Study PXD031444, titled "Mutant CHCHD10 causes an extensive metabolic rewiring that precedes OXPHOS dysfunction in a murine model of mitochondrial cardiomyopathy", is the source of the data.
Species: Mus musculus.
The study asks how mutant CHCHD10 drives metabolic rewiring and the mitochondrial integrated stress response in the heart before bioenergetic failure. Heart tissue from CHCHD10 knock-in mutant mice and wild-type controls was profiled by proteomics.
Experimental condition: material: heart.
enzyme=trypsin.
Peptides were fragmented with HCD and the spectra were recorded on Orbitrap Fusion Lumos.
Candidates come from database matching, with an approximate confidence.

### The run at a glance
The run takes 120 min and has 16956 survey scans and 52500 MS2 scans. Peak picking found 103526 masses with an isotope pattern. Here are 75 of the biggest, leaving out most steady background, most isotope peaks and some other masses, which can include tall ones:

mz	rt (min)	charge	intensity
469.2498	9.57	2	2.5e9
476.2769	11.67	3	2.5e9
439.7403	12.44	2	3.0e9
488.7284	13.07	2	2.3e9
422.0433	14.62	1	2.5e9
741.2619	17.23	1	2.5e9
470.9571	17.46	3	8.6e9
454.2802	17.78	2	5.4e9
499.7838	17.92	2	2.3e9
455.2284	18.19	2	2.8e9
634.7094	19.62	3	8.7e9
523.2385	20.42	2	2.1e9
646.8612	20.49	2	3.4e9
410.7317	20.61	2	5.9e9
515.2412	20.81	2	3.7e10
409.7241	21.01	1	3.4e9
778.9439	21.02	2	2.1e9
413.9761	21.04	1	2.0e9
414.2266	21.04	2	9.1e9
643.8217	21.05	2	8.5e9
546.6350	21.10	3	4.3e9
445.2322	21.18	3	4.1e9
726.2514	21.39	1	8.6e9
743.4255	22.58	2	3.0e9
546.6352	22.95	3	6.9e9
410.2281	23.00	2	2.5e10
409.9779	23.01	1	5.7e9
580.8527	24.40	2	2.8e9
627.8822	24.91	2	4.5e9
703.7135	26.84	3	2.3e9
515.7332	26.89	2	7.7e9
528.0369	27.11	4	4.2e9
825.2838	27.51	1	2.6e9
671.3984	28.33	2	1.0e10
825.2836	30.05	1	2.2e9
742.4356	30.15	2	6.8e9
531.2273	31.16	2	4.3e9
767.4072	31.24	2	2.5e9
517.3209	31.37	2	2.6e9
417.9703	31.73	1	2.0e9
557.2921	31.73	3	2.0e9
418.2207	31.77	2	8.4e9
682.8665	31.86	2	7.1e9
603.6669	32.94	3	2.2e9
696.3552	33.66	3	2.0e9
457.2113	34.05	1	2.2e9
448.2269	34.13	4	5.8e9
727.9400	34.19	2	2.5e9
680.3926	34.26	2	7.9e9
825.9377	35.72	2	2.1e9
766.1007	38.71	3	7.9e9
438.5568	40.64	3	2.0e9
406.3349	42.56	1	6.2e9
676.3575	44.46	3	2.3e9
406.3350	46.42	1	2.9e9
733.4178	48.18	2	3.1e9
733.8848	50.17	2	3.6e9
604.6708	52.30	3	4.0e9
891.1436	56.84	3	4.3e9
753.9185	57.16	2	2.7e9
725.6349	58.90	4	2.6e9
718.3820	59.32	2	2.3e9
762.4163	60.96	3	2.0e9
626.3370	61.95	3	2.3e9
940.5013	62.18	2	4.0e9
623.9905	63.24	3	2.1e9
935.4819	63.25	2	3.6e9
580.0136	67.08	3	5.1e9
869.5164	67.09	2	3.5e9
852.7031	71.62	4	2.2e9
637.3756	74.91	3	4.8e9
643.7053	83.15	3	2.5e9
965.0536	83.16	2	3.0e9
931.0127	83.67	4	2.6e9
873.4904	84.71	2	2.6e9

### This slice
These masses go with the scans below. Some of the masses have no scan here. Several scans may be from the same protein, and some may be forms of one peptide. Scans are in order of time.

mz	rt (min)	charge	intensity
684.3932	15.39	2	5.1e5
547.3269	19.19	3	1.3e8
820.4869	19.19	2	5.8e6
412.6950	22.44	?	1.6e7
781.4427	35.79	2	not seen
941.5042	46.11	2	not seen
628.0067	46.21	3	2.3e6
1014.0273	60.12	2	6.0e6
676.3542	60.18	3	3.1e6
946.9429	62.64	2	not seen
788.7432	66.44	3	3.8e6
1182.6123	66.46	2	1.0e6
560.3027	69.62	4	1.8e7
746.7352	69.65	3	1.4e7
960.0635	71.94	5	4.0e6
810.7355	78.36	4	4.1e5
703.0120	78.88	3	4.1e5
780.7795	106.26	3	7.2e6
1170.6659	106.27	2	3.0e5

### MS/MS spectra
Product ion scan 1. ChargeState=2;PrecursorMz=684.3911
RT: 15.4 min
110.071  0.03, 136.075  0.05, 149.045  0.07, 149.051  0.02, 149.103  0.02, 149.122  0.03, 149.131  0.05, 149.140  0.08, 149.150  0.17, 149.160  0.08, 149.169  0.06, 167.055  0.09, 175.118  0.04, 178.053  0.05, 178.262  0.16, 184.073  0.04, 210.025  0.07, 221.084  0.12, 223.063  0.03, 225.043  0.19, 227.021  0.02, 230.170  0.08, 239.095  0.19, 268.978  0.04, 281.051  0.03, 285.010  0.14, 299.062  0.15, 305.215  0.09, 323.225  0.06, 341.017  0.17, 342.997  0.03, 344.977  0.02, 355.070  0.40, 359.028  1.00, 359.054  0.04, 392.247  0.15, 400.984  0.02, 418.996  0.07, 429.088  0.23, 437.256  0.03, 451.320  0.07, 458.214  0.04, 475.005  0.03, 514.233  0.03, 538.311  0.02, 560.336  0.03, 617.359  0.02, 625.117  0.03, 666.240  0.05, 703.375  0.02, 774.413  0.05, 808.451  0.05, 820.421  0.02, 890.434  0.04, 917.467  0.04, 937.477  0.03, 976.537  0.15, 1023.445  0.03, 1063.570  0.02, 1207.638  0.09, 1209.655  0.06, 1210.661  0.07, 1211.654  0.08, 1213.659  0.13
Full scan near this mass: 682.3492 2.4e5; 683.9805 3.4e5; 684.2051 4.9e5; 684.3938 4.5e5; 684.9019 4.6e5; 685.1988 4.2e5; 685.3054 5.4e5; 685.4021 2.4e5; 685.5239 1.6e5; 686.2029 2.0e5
Peaks accounted for: 451.320 y1 +K[TMTpro]; 808.451 y5; 976.537 y7 +PA; 392.247 b1 +[TMTpro]-S; 560.336 b3 +PA; 617.359 b4 +G; 917.467 b7 +GNE; 305.215 intact tag
Interpretation: [TMTpro]-SPAGGNEK[TMTpro] (fairly confident, 90%)
From: StAR-related lipid transfer protein 7, mitochondrial (Stard7, Q8R1R3)

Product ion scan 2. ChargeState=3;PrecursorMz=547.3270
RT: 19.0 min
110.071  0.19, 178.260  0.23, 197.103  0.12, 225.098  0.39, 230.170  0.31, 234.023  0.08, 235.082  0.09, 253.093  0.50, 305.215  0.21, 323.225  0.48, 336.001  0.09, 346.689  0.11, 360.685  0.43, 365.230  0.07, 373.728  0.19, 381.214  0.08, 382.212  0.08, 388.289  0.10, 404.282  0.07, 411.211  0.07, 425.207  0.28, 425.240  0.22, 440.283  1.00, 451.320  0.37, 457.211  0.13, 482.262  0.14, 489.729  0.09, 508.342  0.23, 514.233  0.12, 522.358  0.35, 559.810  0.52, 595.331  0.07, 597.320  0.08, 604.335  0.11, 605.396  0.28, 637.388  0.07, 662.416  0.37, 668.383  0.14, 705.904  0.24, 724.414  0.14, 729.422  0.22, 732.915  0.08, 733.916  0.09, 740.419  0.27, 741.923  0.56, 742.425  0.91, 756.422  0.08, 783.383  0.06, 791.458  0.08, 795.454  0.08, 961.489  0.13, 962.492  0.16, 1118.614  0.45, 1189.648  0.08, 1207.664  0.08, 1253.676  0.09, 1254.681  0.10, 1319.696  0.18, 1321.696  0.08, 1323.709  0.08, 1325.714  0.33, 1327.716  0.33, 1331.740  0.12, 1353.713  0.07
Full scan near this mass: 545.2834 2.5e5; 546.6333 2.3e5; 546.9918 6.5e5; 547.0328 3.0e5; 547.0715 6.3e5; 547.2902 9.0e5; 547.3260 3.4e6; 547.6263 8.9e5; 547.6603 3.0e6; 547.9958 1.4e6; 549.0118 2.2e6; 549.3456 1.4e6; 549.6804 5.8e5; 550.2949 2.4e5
Peaks accounted for: 451.320 y1 +K[TMTpro]; 522.358 y2 +A; 637.388 y3 +D; 724.414 y4 +S; 795.454 y5 +A; 404.282 b1 +[TMTpro]-V; 373.728 b4^2 +RGE; 1118.614 b8; 559.810 b8^2; 1189.648 b9 +A; 595.331 b9^2; 729.422 b4-NH3; 305.215 intact tag
Interpretation: [TMTpro]-VRGEVASDAK[TMTpro] (confident, 99%)
From: Galectin-1 (Lgals1, P16045)

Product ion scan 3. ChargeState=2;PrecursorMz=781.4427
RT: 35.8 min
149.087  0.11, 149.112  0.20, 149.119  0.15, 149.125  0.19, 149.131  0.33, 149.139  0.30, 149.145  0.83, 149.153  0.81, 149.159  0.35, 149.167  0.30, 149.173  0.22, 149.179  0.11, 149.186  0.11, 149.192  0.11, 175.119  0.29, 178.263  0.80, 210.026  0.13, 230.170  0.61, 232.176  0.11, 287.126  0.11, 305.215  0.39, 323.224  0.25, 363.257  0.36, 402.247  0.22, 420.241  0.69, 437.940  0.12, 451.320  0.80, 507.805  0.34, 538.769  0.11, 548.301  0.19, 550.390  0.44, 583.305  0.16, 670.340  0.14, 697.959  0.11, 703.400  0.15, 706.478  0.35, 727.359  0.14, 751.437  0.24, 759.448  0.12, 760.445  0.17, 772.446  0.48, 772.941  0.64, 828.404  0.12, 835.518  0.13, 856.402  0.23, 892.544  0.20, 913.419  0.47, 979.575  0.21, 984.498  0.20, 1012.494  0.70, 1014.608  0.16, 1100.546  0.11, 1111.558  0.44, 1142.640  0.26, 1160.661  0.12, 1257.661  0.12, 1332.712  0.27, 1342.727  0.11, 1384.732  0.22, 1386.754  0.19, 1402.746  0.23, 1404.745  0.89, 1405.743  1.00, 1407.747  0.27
Peaks accounted for: 451.320 y1 +K[TMTpro]; 550.390 y2 +V; 706.478 y4 +GV; 835.518 y5 +Q[Deamidated]; 892.544 y6 +G; 979.575 y7 +S; 1142.640 y8 +Y; 420.241 b1 +[TMTpro]-D; 583.305 b2 +Y; 670.340 b3 +S; 727.359 b4 +G; 856.402 b5 +Q[Deamidated]; 913.419 b6 +G; 1012.494 b7 +V; 1111.558 b8 +V; 828.404 a5; 984.498 a7; 305.215 intact tag
Interpretation: [TMTpro]-DYSGQ[Deamidated]GVVK[TMTpro] (confident, 99%)
From: WD repeat-containing protein 1 (Wdr1, O88342)

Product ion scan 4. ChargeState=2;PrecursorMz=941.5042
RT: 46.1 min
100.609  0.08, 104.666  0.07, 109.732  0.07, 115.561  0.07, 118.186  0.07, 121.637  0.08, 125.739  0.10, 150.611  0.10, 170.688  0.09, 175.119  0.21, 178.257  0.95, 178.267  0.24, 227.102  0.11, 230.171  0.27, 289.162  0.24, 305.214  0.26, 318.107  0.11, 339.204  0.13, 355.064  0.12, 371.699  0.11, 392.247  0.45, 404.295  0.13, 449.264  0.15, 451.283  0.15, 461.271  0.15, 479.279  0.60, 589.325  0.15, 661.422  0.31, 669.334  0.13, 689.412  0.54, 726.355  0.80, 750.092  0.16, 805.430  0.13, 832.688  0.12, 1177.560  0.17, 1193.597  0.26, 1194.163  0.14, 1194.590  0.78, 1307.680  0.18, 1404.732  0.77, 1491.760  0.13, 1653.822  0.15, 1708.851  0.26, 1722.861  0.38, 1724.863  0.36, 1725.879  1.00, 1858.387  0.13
Peaks accounted for: 175.119 y1 +R; 289.162 y3 +GG; 669.334 y7; 726.355 y8 +G; 1193.597 y12; 392.247 b1 +[TMTpro]-S; 479.279 b2 +S; 689.412 b4 +PL; 461.271 b2-H2O; 451.283 a2; 661.422 a4; 339.204 PLQ internal; 305.214 intact tag
Interpretation: [TMTpro]-SSPLPLQEGPGPEGGR (fairly confident, 90%)
From: Coronin-7 (Coro7, Q9D2V7)

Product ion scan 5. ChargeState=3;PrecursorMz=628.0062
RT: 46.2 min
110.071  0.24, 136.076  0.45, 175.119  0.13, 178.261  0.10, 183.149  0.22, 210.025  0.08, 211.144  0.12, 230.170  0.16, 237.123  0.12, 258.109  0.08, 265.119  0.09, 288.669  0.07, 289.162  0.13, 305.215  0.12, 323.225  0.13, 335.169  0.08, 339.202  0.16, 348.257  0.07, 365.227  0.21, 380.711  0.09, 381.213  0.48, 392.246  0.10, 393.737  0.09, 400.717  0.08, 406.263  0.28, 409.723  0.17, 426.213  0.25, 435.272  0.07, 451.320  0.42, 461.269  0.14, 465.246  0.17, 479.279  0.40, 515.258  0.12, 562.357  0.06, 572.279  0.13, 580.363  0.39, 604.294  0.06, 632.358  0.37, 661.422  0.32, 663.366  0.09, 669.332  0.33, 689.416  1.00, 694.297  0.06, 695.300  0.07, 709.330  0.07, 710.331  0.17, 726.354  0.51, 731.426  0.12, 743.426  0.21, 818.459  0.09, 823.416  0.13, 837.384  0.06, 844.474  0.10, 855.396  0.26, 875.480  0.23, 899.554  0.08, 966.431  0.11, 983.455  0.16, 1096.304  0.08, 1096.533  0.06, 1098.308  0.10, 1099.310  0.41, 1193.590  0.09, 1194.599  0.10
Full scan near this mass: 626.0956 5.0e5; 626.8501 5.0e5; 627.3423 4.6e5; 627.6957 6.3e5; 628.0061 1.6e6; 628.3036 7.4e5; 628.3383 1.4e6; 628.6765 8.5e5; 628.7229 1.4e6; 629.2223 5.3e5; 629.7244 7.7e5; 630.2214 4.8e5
The same neutral mass as scan 4, in a different charge state and at about the same time. The peaks in common include scan 4's b1, b2, b4, y1, y3, y7, y8 and y12.
Peaks accounted for: 175.119 y1 +R; 289.162 y3 +GG; 515.258 y5 +PE; 572.279 y6 +G; 669.332 y7 +P; 335.169 y7^2; 726.354 y8 +G; 855.396 y9 +E; 983.455 y10 +Q; 1096.533 y11 +L; 1193.590 y12 +P; 392.246 b1 +[TMTpro]-S; 479.279 b2 +S; 689.416 b4 +PL; 899.554 b6 +PL; 709.330 y8-NH3; 837.384 y9-H2O; 966.431 y10-NH3; 461.269 b2-H2O; 661.422 a4; 339.202 PLQ internal; 305.215 intact tag; 1194.599 y12 13C
Interpretation: [TMTpro]-SSPLPLQEGPGPEGGR (confident, 99%)
From: Coronin-7 (Coro7, Q9D2V7)

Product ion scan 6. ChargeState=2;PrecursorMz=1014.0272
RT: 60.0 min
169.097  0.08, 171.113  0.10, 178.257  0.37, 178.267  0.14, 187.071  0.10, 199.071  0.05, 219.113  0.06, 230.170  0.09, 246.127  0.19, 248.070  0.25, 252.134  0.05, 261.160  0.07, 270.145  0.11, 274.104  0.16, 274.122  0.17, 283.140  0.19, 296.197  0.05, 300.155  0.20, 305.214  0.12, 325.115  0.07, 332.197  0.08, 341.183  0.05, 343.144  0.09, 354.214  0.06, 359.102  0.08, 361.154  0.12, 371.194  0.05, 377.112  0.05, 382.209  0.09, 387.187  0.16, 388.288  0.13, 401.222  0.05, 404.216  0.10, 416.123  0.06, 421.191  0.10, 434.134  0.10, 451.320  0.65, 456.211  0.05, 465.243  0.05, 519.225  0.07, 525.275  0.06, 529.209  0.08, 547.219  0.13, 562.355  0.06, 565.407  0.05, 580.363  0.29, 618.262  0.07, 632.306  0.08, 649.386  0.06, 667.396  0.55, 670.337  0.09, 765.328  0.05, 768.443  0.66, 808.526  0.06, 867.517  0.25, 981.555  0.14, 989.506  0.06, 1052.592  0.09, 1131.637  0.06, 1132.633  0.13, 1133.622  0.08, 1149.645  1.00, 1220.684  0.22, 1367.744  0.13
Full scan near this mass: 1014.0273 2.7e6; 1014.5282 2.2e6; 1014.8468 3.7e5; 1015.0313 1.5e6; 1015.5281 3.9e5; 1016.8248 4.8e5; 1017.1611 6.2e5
Peaks accounted for: 451.320 y1 +K[TMTpro]; 580.363 y2 +E; 667.396 y3 +S; 768.443 y4 +T; 867.517 y5 +V; 981.555 y6 +N; 1052.592 y7 +A; 1149.645 y8 +P; 1220.684 y9 +A; 1367.744 y10 +F; 171.113 b2 +LG; 300.155 b3 +E; 387.187 b4 +S; 547.219 b5 +C[Carbamidomethyl]; 562.355 y2-H2O; 649.386 y3-H2O; 1131.637 y8-H2O; 529.209 b5-H2O; 519.225 a5; 169.097 AP internal; 187.071 GE internal; 219.113 FA internal; 246.127 C[Carbamidomethyl]I-CO internal; 248.070 SC[Carbamidomethyl] internal; 261.160 IF internal; 274.104 GES internal; 274.122 C[Carbamidomethyl]I internal; 283.140 PAN internal; 332.197 IFA internal; 343.144 SC[Carbamidomethyl]I-H2O internal; 359.102 ESC[Carbamidomethyl]-H2O internal; 361.154 SC[Carbamidomethyl]I internal; 377.112 ESC[Carbamidomethyl] internal; 382.209 PANV internal; 421.191 C[Carbamidomethyl]IF internal; 434.134 GESC[Carbamidomethyl] internal; 305.214 intact tag
Interpretation: LGESC[Carbamidomethyl]IFAPANVTSEK[TMTpro] (confident, 99%)
From: 3-hydroxyacyl-CoA dehydrogenase type-2 (Hsd17b10, O08756)

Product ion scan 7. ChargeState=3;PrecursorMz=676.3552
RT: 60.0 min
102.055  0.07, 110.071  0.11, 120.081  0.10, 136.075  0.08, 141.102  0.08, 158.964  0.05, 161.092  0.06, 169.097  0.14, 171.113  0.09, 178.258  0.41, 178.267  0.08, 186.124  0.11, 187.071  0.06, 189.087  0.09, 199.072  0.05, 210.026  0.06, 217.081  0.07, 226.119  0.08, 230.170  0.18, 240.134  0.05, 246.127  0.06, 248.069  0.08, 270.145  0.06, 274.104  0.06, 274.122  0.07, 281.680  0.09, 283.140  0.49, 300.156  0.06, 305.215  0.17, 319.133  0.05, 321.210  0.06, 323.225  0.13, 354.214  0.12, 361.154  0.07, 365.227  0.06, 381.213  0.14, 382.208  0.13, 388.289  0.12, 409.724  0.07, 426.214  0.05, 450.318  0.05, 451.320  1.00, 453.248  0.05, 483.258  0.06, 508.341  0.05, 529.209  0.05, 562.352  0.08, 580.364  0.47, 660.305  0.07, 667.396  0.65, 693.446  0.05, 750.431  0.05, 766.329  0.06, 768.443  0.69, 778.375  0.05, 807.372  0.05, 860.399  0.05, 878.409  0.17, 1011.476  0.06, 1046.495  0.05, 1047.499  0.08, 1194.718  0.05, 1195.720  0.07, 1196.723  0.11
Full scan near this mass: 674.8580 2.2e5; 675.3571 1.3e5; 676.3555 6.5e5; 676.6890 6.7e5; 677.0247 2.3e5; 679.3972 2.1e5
The same neutral mass as scan 6, in a different charge state and at about the same time. The peaks in common include that scan's b2, b3, y1, y2, y3 and y4.
Peaks accounted for: 451.320 y1 +K[TMTpro]; 580.364 y2 +E; 667.396 y3 +S; 768.443 y4 +T; 171.113 b2 +LG; 300.156 b3 +E; 660.305 b6 +SC[Carbamidomethyl]I; 807.372 b7 +F; 878.409 b8 +A; 1046.495 b10 +PA; 562.352 y2-H2O; 281.680 y2-H2O^2; 750.431 y4-H2O; 529.209 b5-H2O; 860.399 b8-H2O; 141.102 AP-CO internal; 161.092 TS-CO internal; 169.097 AP internal; 187.071 GE internal; 189.087 TS internal; 199.072 ES-H2O internal; 217.081 ES internal; 240.134 APA internal; 246.127 C[Carbamidomethyl]I-CO internal; 248.069 SC[Carbamidomethyl] internal; 274.104 GES internal; 274.122 C[Carbamidomethyl]I internal; 283.140 PAN internal; 361.154 SC[Carbamidomethyl]I internal; 382.208 PANV internal; 483.258 PANVT internal; 102.055 Imm-E; 120.081 Imm-F; 305.215 intact tag
Interpretation: LGESC[Carbamidomethyl]IFAPANVTSEK[TMTpro] (confident, 99%)
From: 3-hydroxyacyl-CoA dehydrogenase type-2 (Hsd17b10, O08756)

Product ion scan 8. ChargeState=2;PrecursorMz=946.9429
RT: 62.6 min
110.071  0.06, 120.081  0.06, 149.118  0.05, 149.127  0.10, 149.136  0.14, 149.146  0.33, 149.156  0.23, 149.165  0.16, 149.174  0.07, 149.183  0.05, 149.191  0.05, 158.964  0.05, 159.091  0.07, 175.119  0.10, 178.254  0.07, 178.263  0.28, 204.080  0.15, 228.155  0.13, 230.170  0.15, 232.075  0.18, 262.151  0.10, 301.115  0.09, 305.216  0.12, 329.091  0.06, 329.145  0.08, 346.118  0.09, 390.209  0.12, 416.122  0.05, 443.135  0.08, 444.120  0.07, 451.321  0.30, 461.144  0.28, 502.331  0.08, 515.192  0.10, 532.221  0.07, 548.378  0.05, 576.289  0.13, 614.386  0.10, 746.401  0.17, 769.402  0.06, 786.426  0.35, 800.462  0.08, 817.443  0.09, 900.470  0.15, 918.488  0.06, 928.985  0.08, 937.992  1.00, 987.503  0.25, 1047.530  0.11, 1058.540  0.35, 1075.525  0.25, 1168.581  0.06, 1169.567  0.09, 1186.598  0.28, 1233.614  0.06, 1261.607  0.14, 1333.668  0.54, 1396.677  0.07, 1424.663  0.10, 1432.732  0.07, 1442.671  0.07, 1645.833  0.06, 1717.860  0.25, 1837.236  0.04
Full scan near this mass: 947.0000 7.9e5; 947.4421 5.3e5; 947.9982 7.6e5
Peaks accounted for: 175.119 y1 +R; 262.151 y2 +S; 390.209 y3 +Q; 576.289 y4 +W; 786.426 y6 +PL; 900.470 y7 +N; 987.503 y8 +S; 1058.540 y9 +A; 1186.598 y10 +Q; 1333.668 y11 +F; 1432.732 y12 +V; 232.075 b2 +C[Carbamidomethyl]A; 346.118 b3 +N; 461.144 b4 +D; 769.402 y6-NH3; 1168.581 y10-H2O; 1169.567 y10-NH3; 329.091 b3-NH3; 443.135 b4-H2O; 444.120 b4-NH3; 204.080 a2; 301.115 AND internal; 329.145 NDV internal; 120.081 Imm-F; 159.091 Imm-W
Interpretation: C[Carbamidomethyl]ANDVFQASNPLWQSR (confident, 99%)
From: Tripartite motif-containing protein 54 (Trim54, Q9ERP3)

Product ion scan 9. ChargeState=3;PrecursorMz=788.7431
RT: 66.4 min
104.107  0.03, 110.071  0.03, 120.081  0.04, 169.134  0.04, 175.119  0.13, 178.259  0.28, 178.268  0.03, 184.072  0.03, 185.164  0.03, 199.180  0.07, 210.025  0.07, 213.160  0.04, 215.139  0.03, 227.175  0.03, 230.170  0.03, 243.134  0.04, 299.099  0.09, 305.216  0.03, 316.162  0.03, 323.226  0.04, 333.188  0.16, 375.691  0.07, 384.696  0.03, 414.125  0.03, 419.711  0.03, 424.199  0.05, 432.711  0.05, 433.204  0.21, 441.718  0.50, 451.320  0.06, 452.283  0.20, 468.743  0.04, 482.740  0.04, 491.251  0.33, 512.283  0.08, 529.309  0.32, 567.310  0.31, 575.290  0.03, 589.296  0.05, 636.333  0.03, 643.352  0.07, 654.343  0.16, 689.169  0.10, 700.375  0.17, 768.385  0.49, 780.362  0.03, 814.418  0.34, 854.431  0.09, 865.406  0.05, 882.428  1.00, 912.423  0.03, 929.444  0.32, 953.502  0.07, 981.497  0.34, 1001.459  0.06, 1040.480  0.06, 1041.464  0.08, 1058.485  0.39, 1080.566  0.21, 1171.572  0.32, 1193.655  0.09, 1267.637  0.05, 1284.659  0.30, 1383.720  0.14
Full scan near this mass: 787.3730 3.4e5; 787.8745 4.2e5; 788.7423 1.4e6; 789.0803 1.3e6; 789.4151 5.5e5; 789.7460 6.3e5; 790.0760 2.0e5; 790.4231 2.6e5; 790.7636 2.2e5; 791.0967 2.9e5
Peaks accounted for: 175.119 y1 +R; 333.188 y3 +GT; 529.309 y5 +PV; 643.352 y6 +N; 700.375 y7 +G; 814.418 y8 +N; 929.444 y9 +D; 1058.485 y10 +E; 1171.572 y11 +I; 1284.659 y12 +L; 1383.720 y13 +V; 452.283 b1 +[TMTpro]-F; 567.310 b2 +D; 654.343 b3 +S; 768.385 b4 +N; 882.428 b5 +N; 981.497 b6 +V; 1080.566 b7 +V; 1193.655 b8 +L; 316.162 y3-NH3; 512.283 y5-NH3; 912.423 y9-NH3; 1040.480 y10-H2O; 1041.464 y10-NH3; 1267.637 y12-NH3; 636.333 b3-H2O; 865.406 b5-NH3; 854.431 a5; 953.502 a6; 185.164 VL-CO internal; 199.180 LI-CO internal; 213.160 VL internal; 215.139 IE-CO internal; 227.175 LI internal; 243.134 IE internal; 120.081 Imm-F; 305.216 intact tag
Interpretation: [TMTpro]-FDSNNVVLIEDNGNPVGTR (confident, 99%)
From: Large ribosomal subunit protein uL14m (Mrpl14, Q9D1I6)

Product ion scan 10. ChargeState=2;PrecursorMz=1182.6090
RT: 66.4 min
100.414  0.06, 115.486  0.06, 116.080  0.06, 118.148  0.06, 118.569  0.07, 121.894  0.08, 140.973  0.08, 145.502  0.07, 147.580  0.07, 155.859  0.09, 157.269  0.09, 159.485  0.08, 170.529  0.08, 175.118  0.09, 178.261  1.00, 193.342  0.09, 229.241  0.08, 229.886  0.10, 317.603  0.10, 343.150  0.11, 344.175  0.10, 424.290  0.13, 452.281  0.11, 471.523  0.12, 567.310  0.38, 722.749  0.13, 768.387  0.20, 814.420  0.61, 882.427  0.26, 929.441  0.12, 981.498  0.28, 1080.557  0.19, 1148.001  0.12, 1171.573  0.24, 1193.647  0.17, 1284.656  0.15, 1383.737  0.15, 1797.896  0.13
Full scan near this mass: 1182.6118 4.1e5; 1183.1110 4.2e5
Same neutral mass as scan 9, in a different charge state and at about the same time. Shared peaks include scan 9's b7, b8, y1, y8, y9, y11, y12 and y13.
Peaks accounted for: 175.118 y1 +R; 814.420 y8; 929.441 y9 +D; 1171.573 y11 +IE; 1284.656 y12 +L; 1383.737 y13 +V; 1797.896 y17; 452.281 b1 +[TMTpro]-F; 567.310 b2 +D; 768.387 b4 +SN; 882.427 b5 +N; 981.498 b6 +V; 1080.557 b7 +V; 1193.647 b8 +L; 424.290 a1
Interpretation: [TMTpro]-FDSNNVVLIEDNGNPVGTR (confident, 99%)
From: Large ribosomal subunit protein uL14m (Mrpl14, Q9D1I6)

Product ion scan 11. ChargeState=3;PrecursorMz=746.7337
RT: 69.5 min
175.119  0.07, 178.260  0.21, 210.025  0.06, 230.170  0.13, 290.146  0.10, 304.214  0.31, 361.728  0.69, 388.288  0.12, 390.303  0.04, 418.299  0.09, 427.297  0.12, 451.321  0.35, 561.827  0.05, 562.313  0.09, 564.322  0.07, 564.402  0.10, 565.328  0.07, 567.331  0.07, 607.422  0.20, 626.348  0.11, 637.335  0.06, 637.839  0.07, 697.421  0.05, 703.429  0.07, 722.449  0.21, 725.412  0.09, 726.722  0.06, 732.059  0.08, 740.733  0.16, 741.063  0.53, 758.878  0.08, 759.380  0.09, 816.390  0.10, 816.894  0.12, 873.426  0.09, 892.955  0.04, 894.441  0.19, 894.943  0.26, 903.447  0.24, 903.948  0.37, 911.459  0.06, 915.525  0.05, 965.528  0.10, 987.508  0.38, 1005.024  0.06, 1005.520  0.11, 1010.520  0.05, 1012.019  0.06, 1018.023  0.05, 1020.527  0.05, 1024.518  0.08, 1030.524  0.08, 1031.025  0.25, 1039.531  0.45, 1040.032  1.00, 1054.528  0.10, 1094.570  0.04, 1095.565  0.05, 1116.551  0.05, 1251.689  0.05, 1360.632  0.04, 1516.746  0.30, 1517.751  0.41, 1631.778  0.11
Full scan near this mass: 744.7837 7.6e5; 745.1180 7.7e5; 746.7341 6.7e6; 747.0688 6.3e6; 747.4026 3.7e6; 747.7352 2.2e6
Peaks accounted for: 451.321 y1 +K[TMTpro]; 607.422 y2 +R; 304.214 y2^2; 722.449 y3 +D; 361.728 y3^2; 561.827 y7^2; 1251.689 y8 +E; 626.348 y8^2; 418.299 b1 +[TMTpro]-L; 725.412 b4 +GVE[Cation:Na]; 987.508 b6 +FD; 1116.551 b7 +E; 1516.746 b11; 1631.778 b12 +D; 894.441 b13^2 +R; 390.303 a1; 697.421 a4; 740.733 p-H2O^3; 741.063 p-NH3^3; 894.943 b13^2 13C; 1517.751 b11 13C
Interpretation: [TMTpro]-LGVEFDEITADDRK[TMTpro] with a sodium ion in place of a proton (+21.982 Da); the site is not settled (fairly confident, 90%)
From: Fatty acid-binding protein, adipocyte (Fabp4, P04117)

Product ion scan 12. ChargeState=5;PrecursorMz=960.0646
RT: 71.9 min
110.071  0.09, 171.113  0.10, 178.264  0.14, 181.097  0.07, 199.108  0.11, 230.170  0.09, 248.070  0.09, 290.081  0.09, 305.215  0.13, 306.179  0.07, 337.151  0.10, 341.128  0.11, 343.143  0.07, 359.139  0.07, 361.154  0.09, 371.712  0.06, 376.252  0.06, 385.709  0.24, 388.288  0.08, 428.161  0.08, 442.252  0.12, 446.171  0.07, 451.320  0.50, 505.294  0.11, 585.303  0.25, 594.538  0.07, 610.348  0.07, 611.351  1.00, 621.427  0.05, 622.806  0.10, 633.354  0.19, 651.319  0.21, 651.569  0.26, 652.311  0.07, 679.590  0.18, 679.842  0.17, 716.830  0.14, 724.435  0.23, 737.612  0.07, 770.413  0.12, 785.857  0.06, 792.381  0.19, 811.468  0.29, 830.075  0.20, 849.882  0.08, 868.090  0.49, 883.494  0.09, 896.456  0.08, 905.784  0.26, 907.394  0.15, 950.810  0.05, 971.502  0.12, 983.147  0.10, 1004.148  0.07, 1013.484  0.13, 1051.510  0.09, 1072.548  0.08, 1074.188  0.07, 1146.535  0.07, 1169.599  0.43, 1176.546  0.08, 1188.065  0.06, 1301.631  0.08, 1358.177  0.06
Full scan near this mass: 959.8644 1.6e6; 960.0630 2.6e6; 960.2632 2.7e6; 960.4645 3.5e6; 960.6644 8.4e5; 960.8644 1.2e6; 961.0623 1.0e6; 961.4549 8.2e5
Peaks accounted for: 451.320 y1 +K[TMTpro]; 611.351 y2 +C[Carbamidomethyl]; 306.179 y2^2; 724.435 y3 +L; 811.468 y4 +S; 971.502 y5 +C[Carbamidomethyl]; 1072.548 y6 +T; 1169.599 y7 +P; 585.303 y7^2; 376.252 b1 +[TMTpro]-A; 505.294 b2 +E; 633.354 b3 +Q; 770.413 b4 +H; 385.709 b4^2; 883.494 b5 +L; 442.252 b5^2; 652.311 b8^2 +MC[Carbamidomethyl]E; 716.830 b9^2 +E; 849.882 b11^2 +HE; 907.394 b12^2 +D; 1188.065 b14^2 +EK[TMTpro]; 792.381 b14^3; 830.075 b15^3 +I; 1301.631 b16^2 +N; 868.090 b16^3; 1358.177 b17^2 +I; 905.784 b17^3; 1013.484 b19^3 +YC[Carbamidomethyl]; 1176.546 b23^3; 171.113 PT-CO internal; 181.097 PT-H2O internal; 199.108 PT internal; 248.070 SC[Carbamidomethyl] internal; 290.081 C[Carbamidomethyl]E internal; 341.128 PTC[Carbamidomethyl]-H2O internal; 343.143 C[Carbamidomethyl]LS-H2O internal; 359.139 PTC[Carbamidomethyl] internal; 361.154 C[Carbamidomethyl]LS internal; 446.171 PTC[Carbamidomethyl]S internal; 110.071 Imm-H; 305.215 intact tag
Interpretation: [TMTpro]-AEQHLMC[Carbamidomethyl]EEHEDEK[TMTpro]INIYC[Carbamidomethyl]LSC[Carbamidomethyl]EVPTC[Carbamidomethyl]SLC[Carbamidomethyl]K[TMTpro] isolated at M+1 (confident, 99%)
From: Tripartite motif-containing protein 54 (Trim54, Q9ERP3)

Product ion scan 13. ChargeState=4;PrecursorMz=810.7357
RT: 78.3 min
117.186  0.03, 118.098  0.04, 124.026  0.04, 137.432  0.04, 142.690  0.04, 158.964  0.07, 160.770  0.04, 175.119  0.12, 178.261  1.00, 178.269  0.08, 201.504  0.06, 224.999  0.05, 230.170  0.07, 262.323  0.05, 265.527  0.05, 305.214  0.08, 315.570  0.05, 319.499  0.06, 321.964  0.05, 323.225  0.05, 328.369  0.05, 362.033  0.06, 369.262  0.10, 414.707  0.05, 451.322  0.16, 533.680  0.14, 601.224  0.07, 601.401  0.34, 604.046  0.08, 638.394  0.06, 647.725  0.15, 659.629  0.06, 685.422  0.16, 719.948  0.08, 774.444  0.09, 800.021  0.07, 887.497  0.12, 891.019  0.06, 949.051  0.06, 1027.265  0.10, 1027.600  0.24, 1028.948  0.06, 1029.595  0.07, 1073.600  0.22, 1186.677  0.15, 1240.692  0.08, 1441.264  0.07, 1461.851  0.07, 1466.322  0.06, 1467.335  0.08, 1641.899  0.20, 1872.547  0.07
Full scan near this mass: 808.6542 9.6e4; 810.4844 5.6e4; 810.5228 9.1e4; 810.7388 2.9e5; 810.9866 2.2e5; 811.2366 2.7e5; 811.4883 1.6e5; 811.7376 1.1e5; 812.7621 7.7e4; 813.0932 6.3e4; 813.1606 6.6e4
Peaks accounted for: 175.119 y1 +R; 601.401 y5; 887.497 y8 +NGD; 1073.600 y10 +SV; 1186.677 y11 +I; 1641.899 y15; 369.262 b1^2 +[TMTpro]-K[TMTpro]; 800.021 b7^2; 533.680 b7^3; 604.046 b9^3 +PN; 647.725 b10^3 +M; 685.422 b11^3 +I; 305.214 intact tag
Interpretation: [TMTpro]-K[TMTpro]VAGMAK[TMTpro]PNMIISVNGDLVTIR (fairly confident, 90%)
From: Fatty acid-binding protein, adipocyte (Fabp4, P04117)

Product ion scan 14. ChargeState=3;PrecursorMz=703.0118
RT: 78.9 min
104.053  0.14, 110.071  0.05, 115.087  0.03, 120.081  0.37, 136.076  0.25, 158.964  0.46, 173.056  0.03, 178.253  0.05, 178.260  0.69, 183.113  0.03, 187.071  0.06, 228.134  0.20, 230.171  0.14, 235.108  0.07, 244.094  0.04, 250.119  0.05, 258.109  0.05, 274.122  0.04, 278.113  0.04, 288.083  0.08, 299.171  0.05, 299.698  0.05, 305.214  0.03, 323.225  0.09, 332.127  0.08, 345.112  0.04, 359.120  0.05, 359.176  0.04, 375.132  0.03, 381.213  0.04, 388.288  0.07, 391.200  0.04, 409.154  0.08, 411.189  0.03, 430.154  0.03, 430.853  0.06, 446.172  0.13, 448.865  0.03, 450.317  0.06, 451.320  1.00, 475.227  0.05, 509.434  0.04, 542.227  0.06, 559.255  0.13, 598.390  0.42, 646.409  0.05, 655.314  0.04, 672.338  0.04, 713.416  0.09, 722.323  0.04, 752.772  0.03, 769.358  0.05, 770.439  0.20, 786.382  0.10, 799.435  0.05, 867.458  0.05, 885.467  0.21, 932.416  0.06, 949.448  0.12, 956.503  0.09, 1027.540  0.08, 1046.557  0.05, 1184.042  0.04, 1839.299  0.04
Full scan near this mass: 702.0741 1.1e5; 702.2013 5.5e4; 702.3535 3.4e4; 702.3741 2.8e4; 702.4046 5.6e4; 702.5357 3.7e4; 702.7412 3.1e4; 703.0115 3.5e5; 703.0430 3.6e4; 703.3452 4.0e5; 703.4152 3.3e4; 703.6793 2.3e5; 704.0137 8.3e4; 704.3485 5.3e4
Peaks accounted for: 451.320 y1 +K[TMTpro]; 598.390 y2 +F; 299.698 y2^2; 713.416 y3 +D; 770.439 y4 +G; 885.467 y5 +D; 956.503 y6 +A; 1027.540 y7 +A; 228.134 b2 +LN; 359.176 b3 +M; 559.255 b5 +EA; 672.338 b6 +I; 786.382 b7 +N; 949.448 b8 +Y; 867.458 y5-H2O; 542.227 b5-NH3; 655.314 b6-NH3; 769.358 b7-NH3; 932.416 b8-NH3; 173.056 DG internal; 187.071 AD internal; 244.094 ADG internal; 250.119 NY-CO internal; 258.109 AAD internal; 274.122 MAA internal; 278.113 NY internal; 288.083 DGD internal; 299.171 AIN internal; 332.127 MEA internal; 359.120 ADGD internal; 375.132 NME internal; 391.200 INY internal; 409.154 NYM internal; 446.172 NMEA internal; 104.053 Imm-M; 120.081 Imm-F; 136.076 Imm-Y; 305.214 intact tag
Interpretation: LNMEAINYMAADGDFK[TMTpro] (confident, 99%)
From: Galectin-1 (Lgals1, P16045)

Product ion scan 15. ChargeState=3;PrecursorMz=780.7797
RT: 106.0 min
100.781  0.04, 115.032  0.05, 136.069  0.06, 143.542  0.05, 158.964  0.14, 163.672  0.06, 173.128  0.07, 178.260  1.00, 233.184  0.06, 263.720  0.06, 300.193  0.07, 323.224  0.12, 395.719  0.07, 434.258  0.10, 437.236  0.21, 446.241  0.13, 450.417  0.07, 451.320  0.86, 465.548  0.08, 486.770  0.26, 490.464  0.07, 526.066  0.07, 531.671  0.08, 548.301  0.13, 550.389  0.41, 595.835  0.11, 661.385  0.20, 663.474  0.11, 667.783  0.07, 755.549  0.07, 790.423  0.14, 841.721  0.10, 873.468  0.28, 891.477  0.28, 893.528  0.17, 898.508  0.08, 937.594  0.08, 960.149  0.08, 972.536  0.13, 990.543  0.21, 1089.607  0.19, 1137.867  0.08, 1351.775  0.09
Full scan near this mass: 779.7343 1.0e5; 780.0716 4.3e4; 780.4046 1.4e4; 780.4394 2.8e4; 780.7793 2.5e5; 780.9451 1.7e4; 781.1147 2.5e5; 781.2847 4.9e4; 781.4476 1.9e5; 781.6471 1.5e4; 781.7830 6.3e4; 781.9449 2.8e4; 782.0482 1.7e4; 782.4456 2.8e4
Peaks accounted for: 451.320 y1 +K[TMTpro]; 550.389 y2 +V; 663.474 y3 +L; 893.528 y5 +DD; 434.258 b1 +[TMTpro]-E; 548.301 b2 +N; 661.385 b3 +I; 790.423 b4 +E; 891.477 b5 +T; 990.543 b6 +V; 1089.607 b7 +V; 873.468 b5-H2O; 972.536 b6-H2O; 300.193 TVV internal
Interpretation: [TMTpro]-ENIETVVTGSLDDLVK[TMTpro] (confident, 99%)
From: Superkiller complex protein 8 (Skic8, Q9ERF3)

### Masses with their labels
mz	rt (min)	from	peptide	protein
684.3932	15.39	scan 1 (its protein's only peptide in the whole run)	[TMTpro]-SPAGGNEK[TMTpro]	Stard7 (rests on one peptide)
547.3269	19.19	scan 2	[TMTpro]-VRGEVASDAK[TMTpro]	Lgals1
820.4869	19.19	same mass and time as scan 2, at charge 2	[TMTpro]-VRGEVASDAK[TMTpro]	Lgals1
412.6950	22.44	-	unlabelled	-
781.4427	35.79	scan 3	[TMTpro]-DYSGQ[Deamidated]GVVK[TMTpro]	Wdr1
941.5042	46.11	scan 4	[TMTpro]-SSPLPLQEGPGPEGGR	Coro7
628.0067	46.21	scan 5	[TMTpro]-SSPLPLQEGPGPEGGR	Coro7
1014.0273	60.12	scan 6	LGESC[Carbamidomethyl]IFAPANVTSEK[TMTpro]	Hsd17b10
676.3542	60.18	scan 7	LGESC[Carbamidomethyl]IFAPANVTSEK[TMTpro]	Hsd17b10
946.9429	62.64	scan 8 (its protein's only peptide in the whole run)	C[Carbamidomethyl]ANDVFQASNPLWQSR	Trim54 (rests on one peptide)
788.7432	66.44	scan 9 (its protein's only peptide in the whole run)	[TMTpro]-FDSNNVVLIEDNGNPVGTR	Mrpl14 (rests on one peptide)
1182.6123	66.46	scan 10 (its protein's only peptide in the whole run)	[TMTpro]-FDSNNVVLIEDNGNPVGTR	Mrpl14 (rests on one peptide)
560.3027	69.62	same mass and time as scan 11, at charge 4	[TMTpro]-LGVEFDEITADDRK[TMTpro] plus a sodium ion in place of a proton (+21.982 Da), site not determined	Fabp4
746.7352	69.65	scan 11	[TMTpro]-LGVEFDEITADDRK[TMTpro] with a sodium ion in place of a proton (+21.982 Da); the site is not settled	Fabp4
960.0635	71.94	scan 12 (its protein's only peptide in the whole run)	[TMTpro]-AEQHLMC[Carbamidomethyl]EEHEDEK[TMTpro]INIYC[Carbamidomethyl]LSC[Carbamidomethyl]EVPTC[Carbamidomethyl]SLC[Carbamidomethyl]K[TMTpro] isolated at M+1	Trim54 (rests on one peptide)
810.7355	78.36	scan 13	[TMTpro]-K[TMTpro]VAGMAK[TMTpro]PNMIISVNGDLVTIR	Fabp4
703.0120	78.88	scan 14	LNMEAINYMAADGDFK[TMTpro]	Lgals1
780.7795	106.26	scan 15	[TMTpro]-ENIETVVTGSLDDLVK[TMTpro]	Skic8
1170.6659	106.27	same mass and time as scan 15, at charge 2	[TMTpro]-ENIETVVTGSLDDLVK[TMTpro]	Skic8

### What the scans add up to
- Scans 2 and 14: 2 peptides of Galectin-1 (Lgals1, P16045). These scans cover residues 20-29 and 113-128 of its 135 residues.
- Scans 8 and 12: 2 peptides of Tripartite motif-containing protein 54 (Trim54, Q9ERP3). These scans cover residues 50-65 and 120-150 of its 366 residues.
- Scans 11 and 13: 2 peptides of Fatty acid-binding protein, adipocyte (Fabp4, P04117). These scans cover residues 32-53 and 67-80 of its 132 residues.